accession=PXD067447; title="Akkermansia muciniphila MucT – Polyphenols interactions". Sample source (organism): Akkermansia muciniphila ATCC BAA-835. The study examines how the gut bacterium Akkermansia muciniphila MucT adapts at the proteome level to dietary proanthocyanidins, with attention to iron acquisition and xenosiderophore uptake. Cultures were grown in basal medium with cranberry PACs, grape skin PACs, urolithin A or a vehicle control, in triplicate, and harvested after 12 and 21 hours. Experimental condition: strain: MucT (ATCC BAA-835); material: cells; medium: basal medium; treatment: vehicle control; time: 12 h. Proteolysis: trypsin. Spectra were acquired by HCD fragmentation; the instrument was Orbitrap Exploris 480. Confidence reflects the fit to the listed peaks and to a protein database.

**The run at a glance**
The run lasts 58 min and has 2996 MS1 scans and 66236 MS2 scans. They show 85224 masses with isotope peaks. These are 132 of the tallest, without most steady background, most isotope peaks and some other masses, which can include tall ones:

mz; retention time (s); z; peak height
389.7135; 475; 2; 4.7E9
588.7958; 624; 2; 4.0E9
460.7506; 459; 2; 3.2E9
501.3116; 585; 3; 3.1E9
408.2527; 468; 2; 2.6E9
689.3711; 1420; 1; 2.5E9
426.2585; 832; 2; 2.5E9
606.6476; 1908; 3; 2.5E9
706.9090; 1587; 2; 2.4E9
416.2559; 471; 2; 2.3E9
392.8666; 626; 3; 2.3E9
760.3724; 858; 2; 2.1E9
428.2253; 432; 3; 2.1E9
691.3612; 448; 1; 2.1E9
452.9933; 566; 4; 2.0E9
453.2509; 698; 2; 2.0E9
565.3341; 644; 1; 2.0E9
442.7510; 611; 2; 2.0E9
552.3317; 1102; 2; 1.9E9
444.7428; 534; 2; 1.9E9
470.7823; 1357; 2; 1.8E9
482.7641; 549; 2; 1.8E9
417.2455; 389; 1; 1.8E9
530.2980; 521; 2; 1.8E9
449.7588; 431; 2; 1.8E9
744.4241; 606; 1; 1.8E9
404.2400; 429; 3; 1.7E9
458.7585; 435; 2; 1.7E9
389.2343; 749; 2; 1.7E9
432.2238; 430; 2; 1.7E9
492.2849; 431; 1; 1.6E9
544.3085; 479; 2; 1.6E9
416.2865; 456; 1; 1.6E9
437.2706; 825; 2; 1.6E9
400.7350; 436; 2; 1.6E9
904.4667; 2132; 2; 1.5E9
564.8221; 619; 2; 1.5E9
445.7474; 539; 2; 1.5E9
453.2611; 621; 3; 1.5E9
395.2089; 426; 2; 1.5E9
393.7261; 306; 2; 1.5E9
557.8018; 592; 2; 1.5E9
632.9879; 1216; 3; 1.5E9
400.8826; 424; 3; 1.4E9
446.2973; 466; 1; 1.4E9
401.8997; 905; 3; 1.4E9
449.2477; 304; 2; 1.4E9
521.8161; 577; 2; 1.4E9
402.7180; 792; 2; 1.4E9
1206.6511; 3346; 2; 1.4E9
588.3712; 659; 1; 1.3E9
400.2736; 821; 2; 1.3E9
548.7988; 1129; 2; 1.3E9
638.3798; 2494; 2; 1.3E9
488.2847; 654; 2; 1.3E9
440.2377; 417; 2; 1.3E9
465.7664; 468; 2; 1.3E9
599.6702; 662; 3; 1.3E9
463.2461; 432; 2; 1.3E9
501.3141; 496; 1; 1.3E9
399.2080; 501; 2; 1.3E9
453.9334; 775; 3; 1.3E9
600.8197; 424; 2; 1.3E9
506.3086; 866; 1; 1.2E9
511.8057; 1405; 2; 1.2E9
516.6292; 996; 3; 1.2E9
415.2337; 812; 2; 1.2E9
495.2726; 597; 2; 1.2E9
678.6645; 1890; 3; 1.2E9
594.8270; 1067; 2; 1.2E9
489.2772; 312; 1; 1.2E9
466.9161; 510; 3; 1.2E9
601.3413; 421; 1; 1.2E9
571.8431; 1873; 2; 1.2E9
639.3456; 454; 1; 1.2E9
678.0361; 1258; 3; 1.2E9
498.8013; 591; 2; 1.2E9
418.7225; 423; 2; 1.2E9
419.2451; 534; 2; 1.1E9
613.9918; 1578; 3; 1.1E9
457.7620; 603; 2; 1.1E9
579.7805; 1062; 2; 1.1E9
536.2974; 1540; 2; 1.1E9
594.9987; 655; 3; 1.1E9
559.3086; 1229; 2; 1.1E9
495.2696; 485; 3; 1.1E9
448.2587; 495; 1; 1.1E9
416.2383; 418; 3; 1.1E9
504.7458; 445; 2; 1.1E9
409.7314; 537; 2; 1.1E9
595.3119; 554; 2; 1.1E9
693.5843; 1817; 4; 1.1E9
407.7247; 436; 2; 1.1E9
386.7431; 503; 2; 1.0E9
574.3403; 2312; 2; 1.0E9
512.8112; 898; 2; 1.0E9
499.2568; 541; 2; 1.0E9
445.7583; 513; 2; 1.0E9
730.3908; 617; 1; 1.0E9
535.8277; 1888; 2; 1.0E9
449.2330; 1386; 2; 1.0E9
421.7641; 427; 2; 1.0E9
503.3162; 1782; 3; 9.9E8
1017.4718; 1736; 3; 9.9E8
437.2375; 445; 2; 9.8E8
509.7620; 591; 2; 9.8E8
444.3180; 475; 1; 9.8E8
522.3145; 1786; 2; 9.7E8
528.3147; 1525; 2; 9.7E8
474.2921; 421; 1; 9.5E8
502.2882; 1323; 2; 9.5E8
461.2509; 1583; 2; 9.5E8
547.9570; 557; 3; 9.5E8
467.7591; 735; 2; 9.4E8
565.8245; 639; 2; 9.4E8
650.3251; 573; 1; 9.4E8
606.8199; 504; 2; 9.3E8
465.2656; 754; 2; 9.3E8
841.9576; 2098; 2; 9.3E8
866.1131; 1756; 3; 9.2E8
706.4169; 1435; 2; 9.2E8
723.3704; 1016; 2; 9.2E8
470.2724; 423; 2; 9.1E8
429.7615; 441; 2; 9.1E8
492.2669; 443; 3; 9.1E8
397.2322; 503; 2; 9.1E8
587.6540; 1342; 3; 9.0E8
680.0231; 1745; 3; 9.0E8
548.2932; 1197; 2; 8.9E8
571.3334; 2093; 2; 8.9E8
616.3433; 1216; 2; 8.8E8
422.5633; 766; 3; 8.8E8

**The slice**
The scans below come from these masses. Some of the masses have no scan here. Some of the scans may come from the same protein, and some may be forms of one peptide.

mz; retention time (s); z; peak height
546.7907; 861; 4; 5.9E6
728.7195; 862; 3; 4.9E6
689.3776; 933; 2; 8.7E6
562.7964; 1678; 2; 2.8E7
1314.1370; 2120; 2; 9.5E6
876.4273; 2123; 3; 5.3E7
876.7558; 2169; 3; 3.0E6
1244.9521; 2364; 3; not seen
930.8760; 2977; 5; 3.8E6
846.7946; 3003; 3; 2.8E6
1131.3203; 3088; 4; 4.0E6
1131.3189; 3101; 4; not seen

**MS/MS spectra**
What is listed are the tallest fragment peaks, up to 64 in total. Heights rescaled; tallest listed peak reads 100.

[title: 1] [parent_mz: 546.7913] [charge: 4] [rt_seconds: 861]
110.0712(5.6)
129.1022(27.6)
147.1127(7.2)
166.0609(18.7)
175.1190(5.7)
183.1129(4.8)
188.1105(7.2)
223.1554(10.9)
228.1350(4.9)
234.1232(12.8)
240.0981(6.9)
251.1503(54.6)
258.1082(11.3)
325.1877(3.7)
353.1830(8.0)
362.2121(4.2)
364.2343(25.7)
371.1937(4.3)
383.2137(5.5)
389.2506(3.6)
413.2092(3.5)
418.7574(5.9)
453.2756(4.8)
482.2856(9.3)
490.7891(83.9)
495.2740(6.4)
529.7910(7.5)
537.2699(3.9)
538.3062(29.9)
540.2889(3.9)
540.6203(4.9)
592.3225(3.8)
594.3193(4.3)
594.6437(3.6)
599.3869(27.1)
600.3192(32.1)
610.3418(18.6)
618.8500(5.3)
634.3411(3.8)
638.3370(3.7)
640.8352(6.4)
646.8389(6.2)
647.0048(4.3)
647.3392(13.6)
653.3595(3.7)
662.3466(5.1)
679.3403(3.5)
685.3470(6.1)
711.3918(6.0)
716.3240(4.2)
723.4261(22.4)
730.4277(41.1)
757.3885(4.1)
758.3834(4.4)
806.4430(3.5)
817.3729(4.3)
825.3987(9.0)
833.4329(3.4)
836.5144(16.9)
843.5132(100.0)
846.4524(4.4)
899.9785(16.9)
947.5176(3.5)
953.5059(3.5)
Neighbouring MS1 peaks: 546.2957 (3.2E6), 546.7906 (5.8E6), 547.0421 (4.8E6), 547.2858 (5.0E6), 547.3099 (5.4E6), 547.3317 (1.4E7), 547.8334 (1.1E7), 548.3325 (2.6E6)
Marked peaks:
600.3192 y17 3+
129.1022 y1-H2O
610.3418 y12-NH3 2+
899.9785 y17 2+
147.1127 y1
110.0712 imm H
618.8500 y12 2+
662.3466 y7
228.1350 b2
953.5059 y9
413.2092 y8 2+
Sequence: LNGTPDNHVLAVKYGDKGASK - 0.90
From: Verru_Chthon cassette protein A (Amuc_0172, B2ULX2)
Another precursor seems to contribute: EQILQVHAR [z=2] - y1 175.1190, b2 258.1082, b3 371.1937, y3 383.2137, y4 482.2856, y6 723.4261, y7 836.5144

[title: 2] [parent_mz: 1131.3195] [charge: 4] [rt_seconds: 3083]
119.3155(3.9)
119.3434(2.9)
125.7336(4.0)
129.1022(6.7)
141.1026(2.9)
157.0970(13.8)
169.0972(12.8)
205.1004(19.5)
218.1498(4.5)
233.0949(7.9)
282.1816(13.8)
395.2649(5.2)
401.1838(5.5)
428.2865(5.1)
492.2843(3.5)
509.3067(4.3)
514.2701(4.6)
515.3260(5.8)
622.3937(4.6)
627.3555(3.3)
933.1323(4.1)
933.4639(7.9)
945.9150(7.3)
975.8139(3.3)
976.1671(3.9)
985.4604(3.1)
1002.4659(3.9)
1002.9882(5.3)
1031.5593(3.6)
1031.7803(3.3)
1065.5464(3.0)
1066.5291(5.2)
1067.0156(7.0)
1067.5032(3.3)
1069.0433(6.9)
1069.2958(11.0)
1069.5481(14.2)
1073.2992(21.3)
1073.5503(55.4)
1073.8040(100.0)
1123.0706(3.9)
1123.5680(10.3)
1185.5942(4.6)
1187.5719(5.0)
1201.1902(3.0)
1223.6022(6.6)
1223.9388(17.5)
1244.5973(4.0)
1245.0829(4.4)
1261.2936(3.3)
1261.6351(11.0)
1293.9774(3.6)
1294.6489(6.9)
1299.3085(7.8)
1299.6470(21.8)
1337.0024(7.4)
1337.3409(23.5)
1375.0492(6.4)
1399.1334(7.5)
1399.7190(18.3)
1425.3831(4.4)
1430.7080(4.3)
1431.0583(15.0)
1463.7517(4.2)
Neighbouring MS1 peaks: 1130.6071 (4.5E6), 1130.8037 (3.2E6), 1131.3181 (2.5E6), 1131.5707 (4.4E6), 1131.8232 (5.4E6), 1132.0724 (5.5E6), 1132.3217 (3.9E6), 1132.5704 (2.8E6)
Marked peaks:
1073.8040 y37 4+ iso2
1073.5503 y37 4+ iso1
1337.3409 y34 3+ iso1
1299.6470 y33 3+ iso1
1073.2992 y37 4+
205.1004 a2
1223.9388 y31 3+ iso1
1261.6351 y32 3+ iso1
1123.5680 y29 3+
233.0949 b2
933.4639 y24 3+ iso1
1299.3085 y33 3+
1337.0024 y34 3+
945.9150 y16 2+
129.1022 y1-H2O
1223.6022 y31 3+
401.1838 b4
1185.5942 y30 3+
514.2701 b5
218.1498 y2
1430.7080 y37 3+
933.1323 y24 3+
1244.5973 y21 2+
1002.4659 y17 2+
1123.0706 y19 2+
1261.2936 y32 3+
975.8139 y25 3+
627.3555 b6
Sequence: TMPAILNLNWGAWEKPLVDQIKLPAEMWERNEGTNEEAK - 0.90
From: Verru_Chthon cassette protein A (Amuc_0172, B2ULX2)

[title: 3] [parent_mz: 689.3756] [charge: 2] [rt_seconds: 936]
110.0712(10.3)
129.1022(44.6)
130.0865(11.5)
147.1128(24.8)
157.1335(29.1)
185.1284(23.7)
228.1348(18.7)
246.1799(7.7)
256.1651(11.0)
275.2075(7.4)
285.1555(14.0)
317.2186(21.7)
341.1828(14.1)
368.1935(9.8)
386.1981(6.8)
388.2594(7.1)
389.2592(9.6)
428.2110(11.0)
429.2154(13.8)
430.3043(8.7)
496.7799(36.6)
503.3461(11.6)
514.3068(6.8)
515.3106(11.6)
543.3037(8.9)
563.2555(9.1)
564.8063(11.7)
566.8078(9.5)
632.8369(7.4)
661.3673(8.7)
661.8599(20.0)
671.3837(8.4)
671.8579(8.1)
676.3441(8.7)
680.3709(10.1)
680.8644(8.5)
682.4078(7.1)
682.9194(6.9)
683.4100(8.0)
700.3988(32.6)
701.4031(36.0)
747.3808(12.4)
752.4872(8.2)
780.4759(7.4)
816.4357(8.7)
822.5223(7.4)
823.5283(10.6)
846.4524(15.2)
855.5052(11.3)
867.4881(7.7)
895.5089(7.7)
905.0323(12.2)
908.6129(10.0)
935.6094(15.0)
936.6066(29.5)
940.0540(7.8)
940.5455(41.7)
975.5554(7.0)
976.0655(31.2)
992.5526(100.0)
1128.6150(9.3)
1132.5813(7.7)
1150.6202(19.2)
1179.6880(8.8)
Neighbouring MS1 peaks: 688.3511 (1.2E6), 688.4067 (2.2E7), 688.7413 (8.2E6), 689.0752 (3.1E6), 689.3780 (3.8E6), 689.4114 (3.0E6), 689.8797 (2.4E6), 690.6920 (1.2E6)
Against scan 1, this peptide measures about 806.40 Da lighter. The peaks in common include scan 1's b2 and y1. Shifted by that mass, divided by the ion's charge: scan 1's y17 2+ to 496.7799 (y9 2+ here).
Marked peaks:
992.5526 y9
129.1022 y1-H2O
496.7799 y9 2+
147.1128 y1
317.2186 y3
1150.6202 y11
228.1348 b2
285.1555 b3
130.0865 y1-NH3
110.0712 imm H
680.3709 precursor-H2O 2+
368.1935 b4-H2O
566.8078 y11-H2O 2+
563.2555 internal PDNHV
430.3043 y4
676.3441 internal PDNHVL
680.8644 precursor-NH3 2+
895.5089 y8
1132.5813 b11
246.1799 y2
632.8369 y12 2+
780.4759 y7
386.1981 b4
Sequence: LNGTPDNHVLAVK - 0.99
From: Verru_Chthon cassette protein A (Amuc_0172, B2ULX2)
Another precursor seems to contribute: LAAVTRPLLPSKDPAQEKK [z=3] - b2 185.1284, b3 256.1651, y2 275.2075, y6 700.3988, b8 822.5223, b9 935.6094

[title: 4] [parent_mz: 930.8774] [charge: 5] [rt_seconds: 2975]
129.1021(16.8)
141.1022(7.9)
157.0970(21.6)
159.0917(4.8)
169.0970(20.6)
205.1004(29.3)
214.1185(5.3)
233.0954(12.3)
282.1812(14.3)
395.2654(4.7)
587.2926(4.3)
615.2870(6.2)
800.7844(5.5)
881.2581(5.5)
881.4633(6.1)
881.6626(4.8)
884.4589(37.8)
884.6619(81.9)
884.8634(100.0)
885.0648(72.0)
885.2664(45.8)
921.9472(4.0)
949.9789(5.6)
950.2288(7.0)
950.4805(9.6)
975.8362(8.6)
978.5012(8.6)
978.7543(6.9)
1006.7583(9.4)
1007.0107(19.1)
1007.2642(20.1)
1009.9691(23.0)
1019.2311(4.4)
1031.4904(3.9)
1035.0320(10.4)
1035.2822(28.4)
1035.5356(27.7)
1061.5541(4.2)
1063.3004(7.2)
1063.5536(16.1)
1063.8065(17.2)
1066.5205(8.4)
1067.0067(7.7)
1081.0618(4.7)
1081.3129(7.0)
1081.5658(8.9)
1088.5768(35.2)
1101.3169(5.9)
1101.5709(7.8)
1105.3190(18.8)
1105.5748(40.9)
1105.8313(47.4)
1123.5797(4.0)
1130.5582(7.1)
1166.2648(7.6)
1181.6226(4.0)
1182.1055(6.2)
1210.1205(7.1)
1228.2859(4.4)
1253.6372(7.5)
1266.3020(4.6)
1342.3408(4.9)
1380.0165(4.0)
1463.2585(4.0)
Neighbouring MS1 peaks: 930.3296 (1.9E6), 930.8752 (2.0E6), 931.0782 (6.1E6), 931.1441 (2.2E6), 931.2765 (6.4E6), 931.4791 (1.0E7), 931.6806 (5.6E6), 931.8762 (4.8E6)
Compared with scan 2, this peptide measures about 128.10 Da heavier. Shared peaks include scan 2's b2. Shifted by that mass, divided by the ion's charge: scan 2's y16 2+ to 1009.9691 (y17 2+ here), y17 2+ to 1066.5205 (y18 2+ here), y24 3+ to 975.8362 (y25 3+ here), y29 3+ to 1166.2648 (y30 3+ here), y30 3+ to 1228.2859 (y31 3+ here).
Marked peaks:
884.8634 y38 5+ iso2
884.6619 y38 5+ iso1
885.0648 y38 5+ iso3
884.4589 y38 5+
205.1004 a2
1009.9691 y17 2+
129.1021 y1-H2O
233.0954 b2
975.8362 y25 3+
1066.5205 y18 2+
1166.2648 y30 3+
1130.5582 y19 2+
159.0917 imm W
1266.3020 y32 3+
1228.2859 y31 3+
1061.5541 y27 3+
1463.2585 y25 2+
1123.5797 y28 3+
Sequence: TMPAILNLNWGAWEKPLVDQIKLPAEMWERNEGTNEEAKK - 0.90
From: Verru_Chthon cassette protein A (Amuc_0172, B2ULX2)

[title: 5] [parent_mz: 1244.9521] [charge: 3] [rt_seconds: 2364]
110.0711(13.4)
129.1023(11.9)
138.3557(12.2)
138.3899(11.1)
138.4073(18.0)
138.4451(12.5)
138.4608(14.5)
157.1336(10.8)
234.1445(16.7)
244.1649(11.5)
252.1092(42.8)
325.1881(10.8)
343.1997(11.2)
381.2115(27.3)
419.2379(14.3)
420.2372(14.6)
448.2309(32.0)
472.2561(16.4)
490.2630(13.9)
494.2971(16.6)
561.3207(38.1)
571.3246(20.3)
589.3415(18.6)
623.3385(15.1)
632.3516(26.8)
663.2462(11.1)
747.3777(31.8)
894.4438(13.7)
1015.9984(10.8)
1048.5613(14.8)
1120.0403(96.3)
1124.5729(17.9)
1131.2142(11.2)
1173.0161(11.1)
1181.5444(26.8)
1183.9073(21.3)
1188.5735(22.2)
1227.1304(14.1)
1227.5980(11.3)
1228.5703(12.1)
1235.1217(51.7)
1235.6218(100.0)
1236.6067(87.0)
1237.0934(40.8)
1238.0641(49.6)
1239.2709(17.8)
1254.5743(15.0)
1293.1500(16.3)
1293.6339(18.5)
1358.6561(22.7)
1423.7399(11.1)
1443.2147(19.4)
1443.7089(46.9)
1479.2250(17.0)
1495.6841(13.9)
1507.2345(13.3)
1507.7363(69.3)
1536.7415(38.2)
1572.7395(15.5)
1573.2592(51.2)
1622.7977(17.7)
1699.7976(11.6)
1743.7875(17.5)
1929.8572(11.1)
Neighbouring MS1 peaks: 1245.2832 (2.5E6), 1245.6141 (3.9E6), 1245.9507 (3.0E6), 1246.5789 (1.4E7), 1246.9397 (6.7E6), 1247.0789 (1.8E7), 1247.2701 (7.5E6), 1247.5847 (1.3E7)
Marked peaks:
1235.6218 y23 2+ iso1
1235.1217 y23 2+
1443.7089 y27 2+ iso1
381.2115 y3
571.3246 b6-H2O
1443.2147 y27 2+
589.3415 b6
1124.5729 y10
1239.2709 precursor-NH3 3+
234.1445 y2
494.2971 y4
472.2561 b5-H2O
1572.7395 y30 2+
623.3385 y5
490.2630 b5
1507.2345 y29 2+
129.1023 y1-H2O
343.1997 b4
1423.7399 y13
157.1336 a2
325.1881 b4-H2O
Sequence: ALGTFVMGAGLMDPNKMNSSSSLNGKSTAEIEIFSK - 0.90
From: Verru_Chthon cassette protein A (Amuc_0172, B2ULX2)

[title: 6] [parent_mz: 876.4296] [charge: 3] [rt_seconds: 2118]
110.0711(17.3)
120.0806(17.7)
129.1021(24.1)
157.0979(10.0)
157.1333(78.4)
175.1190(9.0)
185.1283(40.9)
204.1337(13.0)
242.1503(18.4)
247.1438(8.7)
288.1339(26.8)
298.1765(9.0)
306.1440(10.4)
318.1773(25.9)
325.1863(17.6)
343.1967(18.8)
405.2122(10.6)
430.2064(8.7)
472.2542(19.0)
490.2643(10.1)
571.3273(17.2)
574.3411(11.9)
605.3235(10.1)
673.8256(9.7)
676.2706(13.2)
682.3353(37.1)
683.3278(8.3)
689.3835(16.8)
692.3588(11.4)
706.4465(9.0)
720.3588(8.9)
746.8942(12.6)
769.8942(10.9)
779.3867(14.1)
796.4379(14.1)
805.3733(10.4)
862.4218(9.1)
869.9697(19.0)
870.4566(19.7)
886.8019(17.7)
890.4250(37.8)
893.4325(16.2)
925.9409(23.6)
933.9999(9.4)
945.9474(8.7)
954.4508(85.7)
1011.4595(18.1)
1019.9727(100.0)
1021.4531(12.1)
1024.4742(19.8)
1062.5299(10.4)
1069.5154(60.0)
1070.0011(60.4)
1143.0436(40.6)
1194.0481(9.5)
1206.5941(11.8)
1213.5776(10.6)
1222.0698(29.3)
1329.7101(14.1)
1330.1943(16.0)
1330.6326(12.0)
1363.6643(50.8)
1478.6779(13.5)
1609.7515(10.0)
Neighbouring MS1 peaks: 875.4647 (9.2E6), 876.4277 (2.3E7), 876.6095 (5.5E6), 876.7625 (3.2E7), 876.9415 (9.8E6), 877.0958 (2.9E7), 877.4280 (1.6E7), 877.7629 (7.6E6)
Relative to scan 5, the neutral mass is about 1105.57 Da lighter. Shared peaks include that scan's b4 and b5. Shifted by that mass, divided by the ion's charge: that scan's y13 to 318.1773 (y3 here), y23 2+ to 682.3353 (y13 2+ here), y27 2+ to 890.4250 (y17 2+ here), y29 2+ to 954.4508 (y19 2+ here), y30 2+ to 1019.9727 (y20 2+ here).
Marked peaks:
1019.9727 y20 2+
954.4508 y19 2+
157.1333 a2
1069.5154 y21 2+
1363.6643 y13
185.1283 b2
1143.0436 y22 2+
890.4250 y17 2+
682.3353 y13 2+
1222.0698 y24 2+
288.1339 internal GTF-H2O
318.1773 y3
129.1021 y1-H2O
925.9409 y18 2+
1024.4742 y10
472.2542 b5-H2O
343.1967 b4
242.1503 b3
1011.4595 y20-NH3 2+
120.0806 imm F
325.1863 b4-H2O
571.3273 b6-H2O
893.4325 y9
779.3867 y8
1478.6779 y14
204.1337 y2
692.3588 y7
1213.5776 y24-NH3 2+
405.2122 internal GTFV
805.3733 y15 2+
306.1440 internal GTF
490.2643 b5
605.3235 y6
1609.7515 y15
673.8256 y13-NH3 2+
945.9474 y19-NH3 2+
247.1438 internal FV
Sequence: ALGTFVMGAGLMDPNKMNSSSSLNGK - 0.99
From: Verru_Chthon cassette protein A (Amuc_0172, B2ULX2)

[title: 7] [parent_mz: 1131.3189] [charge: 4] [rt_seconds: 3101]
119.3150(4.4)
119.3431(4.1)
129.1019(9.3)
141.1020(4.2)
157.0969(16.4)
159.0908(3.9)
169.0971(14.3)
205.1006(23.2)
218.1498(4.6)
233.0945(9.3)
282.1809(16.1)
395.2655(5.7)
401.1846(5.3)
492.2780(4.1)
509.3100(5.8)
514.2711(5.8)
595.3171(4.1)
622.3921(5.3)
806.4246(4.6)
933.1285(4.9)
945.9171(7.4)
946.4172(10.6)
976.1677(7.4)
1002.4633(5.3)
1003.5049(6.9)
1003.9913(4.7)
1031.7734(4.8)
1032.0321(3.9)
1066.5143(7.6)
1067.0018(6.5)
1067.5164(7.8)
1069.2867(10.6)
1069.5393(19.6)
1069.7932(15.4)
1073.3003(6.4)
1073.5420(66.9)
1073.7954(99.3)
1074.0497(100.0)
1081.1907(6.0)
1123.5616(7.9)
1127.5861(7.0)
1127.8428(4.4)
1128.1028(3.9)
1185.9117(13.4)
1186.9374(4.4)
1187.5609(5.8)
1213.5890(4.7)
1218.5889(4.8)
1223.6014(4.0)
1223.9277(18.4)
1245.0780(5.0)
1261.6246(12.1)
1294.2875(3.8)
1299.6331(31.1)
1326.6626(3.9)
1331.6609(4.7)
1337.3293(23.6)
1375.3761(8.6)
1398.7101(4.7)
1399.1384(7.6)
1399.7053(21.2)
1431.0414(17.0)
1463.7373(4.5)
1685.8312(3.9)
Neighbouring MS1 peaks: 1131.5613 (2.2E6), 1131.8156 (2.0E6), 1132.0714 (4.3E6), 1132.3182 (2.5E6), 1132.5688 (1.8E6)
The same precursor as scan 2 and at about the same time. Recurring here: that scan's b5, y2, y16 2+, y17 2+, y24 3+, y29 3+, y31 3+ and y37 4+.
Marked peaks:
205.1006 a2
946.4172 y16 2+ iso1
129.1019 y1-H2O
233.0945 b2
1123.5616 y29 3+
1066.5143 y18 2+
945.9171 y16 2+
1073.3003 y37 4+
514.2711 b5
401.1846 b4
1002.4633 y17 2+
933.1285 y24 3+
218.1498 y2
1223.6014 y31 3+
159.0908 imm W
Sequence: TMPAILNLNWGAWEKPLVDQIKLPAEMWERNEGTNEEAK - 0.90
From: Verru_Chthon cassette protein A (Amuc_0172, B2ULX2)

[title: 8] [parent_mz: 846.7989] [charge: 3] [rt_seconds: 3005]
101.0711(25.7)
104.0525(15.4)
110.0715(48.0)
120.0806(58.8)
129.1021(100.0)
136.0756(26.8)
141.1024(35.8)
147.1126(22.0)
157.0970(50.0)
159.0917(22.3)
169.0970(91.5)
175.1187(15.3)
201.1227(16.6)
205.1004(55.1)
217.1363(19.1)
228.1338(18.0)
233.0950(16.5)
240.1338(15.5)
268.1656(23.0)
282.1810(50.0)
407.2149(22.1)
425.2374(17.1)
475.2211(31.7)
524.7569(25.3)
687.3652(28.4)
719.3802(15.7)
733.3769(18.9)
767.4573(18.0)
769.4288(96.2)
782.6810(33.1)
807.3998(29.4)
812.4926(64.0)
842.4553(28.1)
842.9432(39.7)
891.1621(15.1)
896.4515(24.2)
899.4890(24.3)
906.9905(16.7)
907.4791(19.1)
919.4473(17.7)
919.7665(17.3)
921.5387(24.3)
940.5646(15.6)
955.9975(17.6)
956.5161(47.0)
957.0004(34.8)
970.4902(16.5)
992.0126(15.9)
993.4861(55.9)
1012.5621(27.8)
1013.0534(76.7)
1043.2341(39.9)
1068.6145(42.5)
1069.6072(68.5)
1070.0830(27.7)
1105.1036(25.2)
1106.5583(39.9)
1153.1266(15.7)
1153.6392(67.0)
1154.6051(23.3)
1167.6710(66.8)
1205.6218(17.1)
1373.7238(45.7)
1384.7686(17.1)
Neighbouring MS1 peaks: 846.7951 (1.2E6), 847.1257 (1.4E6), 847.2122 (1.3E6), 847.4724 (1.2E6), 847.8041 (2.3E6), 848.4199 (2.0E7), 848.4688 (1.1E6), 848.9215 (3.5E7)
Marked peaks:
129.1021 y1-H2O
769.4288 y20 3+
1013.0534 y17 2+
1069.6072 y9
1153.6392 y20 2+
812.4926 y7
205.1004 a2
282.1810 internal PAI
956.5161 y16 2+
842.9432 y14 2+
101.0711 imm Q
1105.1036 y19 2+
899.4890 y15 2+
159.0917 imm W
147.1126 y1
233.0950 b2
940.5646 y8
104.0525 imm M
Sequence: TMPAILNLN[Deamidated]WGAWEKPLVDQIK - 0.55 or TMPAILNLNWGAWEKPLVDQIK via the M+1 peak - 0.20 or TMPAILN[Deamidated]LNWGAWEKPLVDQIK - 0.10
From: Verru_Chthon cassette protein A (Amuc_0172, B2ULX2)

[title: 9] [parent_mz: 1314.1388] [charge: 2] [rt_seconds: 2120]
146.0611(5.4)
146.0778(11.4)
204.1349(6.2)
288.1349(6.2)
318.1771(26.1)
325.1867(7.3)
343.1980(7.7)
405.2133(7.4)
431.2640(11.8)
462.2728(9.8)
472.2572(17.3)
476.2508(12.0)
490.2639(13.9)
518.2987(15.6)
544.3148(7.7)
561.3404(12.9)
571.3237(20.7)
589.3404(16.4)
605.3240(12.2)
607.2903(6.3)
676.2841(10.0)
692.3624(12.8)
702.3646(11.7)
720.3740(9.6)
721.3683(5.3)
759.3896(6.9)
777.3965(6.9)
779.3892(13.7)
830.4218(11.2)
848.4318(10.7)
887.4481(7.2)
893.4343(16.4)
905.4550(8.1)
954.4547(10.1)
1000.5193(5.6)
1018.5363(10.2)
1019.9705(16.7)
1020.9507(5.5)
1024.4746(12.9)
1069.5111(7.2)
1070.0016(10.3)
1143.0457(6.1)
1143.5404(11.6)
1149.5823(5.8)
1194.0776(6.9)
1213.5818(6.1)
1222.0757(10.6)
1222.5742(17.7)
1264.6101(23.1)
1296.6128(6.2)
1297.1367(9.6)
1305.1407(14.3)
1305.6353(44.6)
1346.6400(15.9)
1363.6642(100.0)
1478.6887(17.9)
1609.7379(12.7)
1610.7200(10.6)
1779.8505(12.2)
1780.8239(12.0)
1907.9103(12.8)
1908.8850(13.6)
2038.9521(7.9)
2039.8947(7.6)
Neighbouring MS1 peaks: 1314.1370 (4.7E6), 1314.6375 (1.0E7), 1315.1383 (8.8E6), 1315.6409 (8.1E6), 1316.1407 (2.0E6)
Same neutral mass as scan 6, at another charge and at about the same time. Shared peaks include scan 6's y13, y14, y15, y19 2+, y20 2+, y21 2+, y22 2+ and y24 2+.
Marked peaks:
1363.6642 y13
1305.6353 precursor-NH3 2+
318.1771 y3
1264.6101 b13
571.3237 b6-H2O
1478.6887 y14
1222.5742 y24 2+ iso1
472.2572 b5-H2O
1019.9705 y20 2+
893.4343 y9
589.3404 b6
1346.6400 y13-NH3
518.2987 y5
1305.1407 precursor-H2O 2+
490.2639 b5
779.3892 y8
561.3404 a6
1024.4746 y10
1907.9103 y19
692.3624 y7
1609.7379 y15
1779.8505 y17
605.3240 y6
431.2640 y4
702.3646 b7-H2O
1143.5404 y22 2+ iso1
830.4218 b9-H2O
848.4318 b9
1222.0757 y24 2+
1018.5363 b11
954.4547 y19 2+
462.2728 a5
720.3740 b7
905.4550 b10
2038.9521 y20
343.1980 b4
405.2133 internal GTFV
325.1867 b4-H2O
1069.5111 y21 2+
887.4481 b10-H2O
759.3896 b8-H2O
777.3965 b8
204.1349 y2
1213.5818 y24-NH3 2+
1143.0457 y22 2+
1149.5823 b12
1000.5193 b11-H2O
Sequence: ALGTFVMGAGLMDPNKMNSSSSLNGK - 0.99
From: Verru_Chthon cassette protein A (Amuc_0172, B2ULX2)

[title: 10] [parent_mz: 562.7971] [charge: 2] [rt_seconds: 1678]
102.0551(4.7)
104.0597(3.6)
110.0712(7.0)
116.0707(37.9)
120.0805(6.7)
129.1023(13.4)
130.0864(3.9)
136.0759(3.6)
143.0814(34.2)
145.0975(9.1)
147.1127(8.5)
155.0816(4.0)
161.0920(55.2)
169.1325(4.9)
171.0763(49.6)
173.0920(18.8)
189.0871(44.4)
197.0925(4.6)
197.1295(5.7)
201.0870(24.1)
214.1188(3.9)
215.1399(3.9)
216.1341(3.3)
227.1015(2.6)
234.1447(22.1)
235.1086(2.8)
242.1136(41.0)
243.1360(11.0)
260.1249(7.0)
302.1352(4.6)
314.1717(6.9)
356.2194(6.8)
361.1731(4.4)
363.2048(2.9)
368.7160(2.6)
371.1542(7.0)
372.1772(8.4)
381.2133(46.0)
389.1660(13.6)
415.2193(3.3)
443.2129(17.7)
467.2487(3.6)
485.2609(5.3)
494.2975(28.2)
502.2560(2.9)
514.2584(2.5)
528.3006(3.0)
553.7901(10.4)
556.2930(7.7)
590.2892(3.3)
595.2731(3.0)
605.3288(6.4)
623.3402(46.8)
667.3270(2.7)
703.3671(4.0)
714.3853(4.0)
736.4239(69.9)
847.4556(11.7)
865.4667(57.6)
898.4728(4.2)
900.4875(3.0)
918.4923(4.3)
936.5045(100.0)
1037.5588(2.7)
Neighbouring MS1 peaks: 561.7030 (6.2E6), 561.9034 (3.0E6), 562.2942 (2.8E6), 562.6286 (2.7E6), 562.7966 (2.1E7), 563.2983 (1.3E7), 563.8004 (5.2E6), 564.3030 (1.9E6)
Against scan 5, this peptide measures about 2608.25 Da lighter. The peaks in common include that scan's y2, y3, y4 and y5.
Marked peaks:
936.5045 y8
736.4239 y6
865.4667 y7
161.0920 a2
171.0763 b2-H2O
623.3402 y5
381.2133 y3
189.0871 b2
242.1136 b3-H2O
494.2975 y4
201.0870 internal AE
234.1447 y2
173.0920 internal TA
443.2129 internal AEIE
389.1660 b4
129.1023 y1-H2O
847.4556 y7-H2O
243.1360 internal EI
553.7901 precursor-H2O 2+
145.0975 internal TA-CO
147.1127 y1
372.1772 internal EIE
371.1542 b4-H2O
260.1249 b3
314.1717 internal AEI
356.2194 internal IEI
120.0805 imm F
605.3288 y5-H2O
485.2609 internal EIEI
102.0551 imm E
302.1352 internal TAE
361.1731 a4
918.4923 y8-H2O
155.0816 internal TA-H2O
130.0864 y1-NH3
215.1399 internal EI-CO
415.2193 internal TAEI
216.1341 y2-H2O
502.2560 b5
363.2048 y3-H2O
235.1086 internal FS
1037.5588 y9
368.7160 y6 2+
Sequence: STAEIEIFSK - 0.99
From: Verru_Chthon cassette protein A (Amuc_0172, B2ULX2)

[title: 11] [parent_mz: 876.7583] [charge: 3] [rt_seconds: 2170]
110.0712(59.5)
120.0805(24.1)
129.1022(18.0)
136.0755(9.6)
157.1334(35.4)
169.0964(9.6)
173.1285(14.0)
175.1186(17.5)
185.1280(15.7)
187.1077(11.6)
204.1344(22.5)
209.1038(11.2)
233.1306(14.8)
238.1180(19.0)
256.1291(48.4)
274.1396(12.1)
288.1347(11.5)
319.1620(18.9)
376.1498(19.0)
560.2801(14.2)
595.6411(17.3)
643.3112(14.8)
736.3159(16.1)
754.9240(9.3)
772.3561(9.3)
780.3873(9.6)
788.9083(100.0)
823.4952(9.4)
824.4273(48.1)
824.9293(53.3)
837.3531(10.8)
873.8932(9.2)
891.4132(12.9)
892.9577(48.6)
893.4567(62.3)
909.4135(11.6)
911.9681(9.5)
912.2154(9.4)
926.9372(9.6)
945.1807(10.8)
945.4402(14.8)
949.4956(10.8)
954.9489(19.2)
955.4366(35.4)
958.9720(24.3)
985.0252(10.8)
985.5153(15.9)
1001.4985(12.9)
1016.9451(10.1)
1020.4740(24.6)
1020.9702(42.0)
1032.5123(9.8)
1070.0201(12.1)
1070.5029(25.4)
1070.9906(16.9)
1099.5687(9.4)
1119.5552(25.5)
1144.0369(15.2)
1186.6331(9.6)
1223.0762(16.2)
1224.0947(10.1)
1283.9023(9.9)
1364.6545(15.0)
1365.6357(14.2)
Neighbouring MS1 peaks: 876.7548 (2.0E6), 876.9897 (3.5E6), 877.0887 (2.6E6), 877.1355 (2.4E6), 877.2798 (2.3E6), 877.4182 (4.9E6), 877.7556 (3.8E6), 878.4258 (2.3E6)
Compared with scan 6, the neutral mass is about 0.99 Da heavier. Shared peaks include scan 6's b2 and y2. Shifted by that mass, divided by the ion's charge: scan 6's y3 to 319.1620, y8 to 780.3873, y13 to 1364.6545, y19 2+ to 954.9489, y20 2+ to 1020.4740.
Marked peaks:
1020.9702 y20 2+ iso1
157.1334 a2
1020.4740 y20 2+
120.0805 imm F
204.1344 y2
954.9489 y19 2+
319.1620 y3
129.1022 y1-H2O
185.1280 b2
1364.6545 y13
1070.0201 y21 2+
187.1077 y2-NH3
780.3873 y8
Sequence: ALGTFVMGAGLMDPNKMNSSSSLN[Deamidated]GK - 0.85
From: Verru_Chthon cassette protein A (Amuc_0172, B2ULX2)

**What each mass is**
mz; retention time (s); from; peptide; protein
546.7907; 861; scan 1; LNGTPDNHVLAVKYGDKGASK; Verru_Chthon cassette protein A (B2ULX2)
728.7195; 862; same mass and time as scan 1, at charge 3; LNGTPDNHVLAVKYGDKGASK; Verru_Chthon cassette protein A (B2ULX2)
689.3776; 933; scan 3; LNGTPDNHVLAVK; Verru_Chthon cassette protein A (B2ULX2)
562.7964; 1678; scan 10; STAEIEIFSK; Verru_Chthon cassette protein A (B2ULX2)
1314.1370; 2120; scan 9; ALGTFVMGAGLMDPNKMNSSSSLNGK; Verru_Chthon cassette protein A (B2ULX2)
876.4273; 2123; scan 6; ALGTFVMGAGLMDPNKMNSSSSLNGK; Verru_Chthon cassette protein A (B2ULX2)
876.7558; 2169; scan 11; ALGTFVMGAGLMDPNKMNSSSSLN[Deamidated]GK; Verru_Chthon cassette protein A (B2ULX2)
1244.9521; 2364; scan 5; ALGTFVMGAGLMDPNKMNSSSSLNGKSTAEIEIFSK; Verru_Chthon cassette protein A (B2ULX2)
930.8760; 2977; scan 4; TMPAILNLNWGAWEKPLVDQIKLPAEMWERNEGTNEEAKK; Verru_Chthon cassette protein A (B2ULX2)
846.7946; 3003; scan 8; TMPAILNLN[Deamidated]WGAWEKPLVDQIK (uncertain); Verru_Chthon cassette protein A (B2ULX2)
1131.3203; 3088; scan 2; TMPAILNLNWGAWEKPLVDQIKLPAEMWERNEGTNEEAK; Verru_Chthon cassette protein A (B2ULX2)
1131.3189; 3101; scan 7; TMPAILNLNWGAWEKPLVDQIKLPAEMWERNEGTNEEAK; Verru_Chthon cassette protein A (B2ULX2)

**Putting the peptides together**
- Scans 1, 2, 3, 4, 5, 6, 7, 8, 9, 10 and 11: 8 peptides of Verru_Chthon cassette protein A (Amuc_0172, B2ULX2). These scans cover residues 651-747 of its 1299 residues.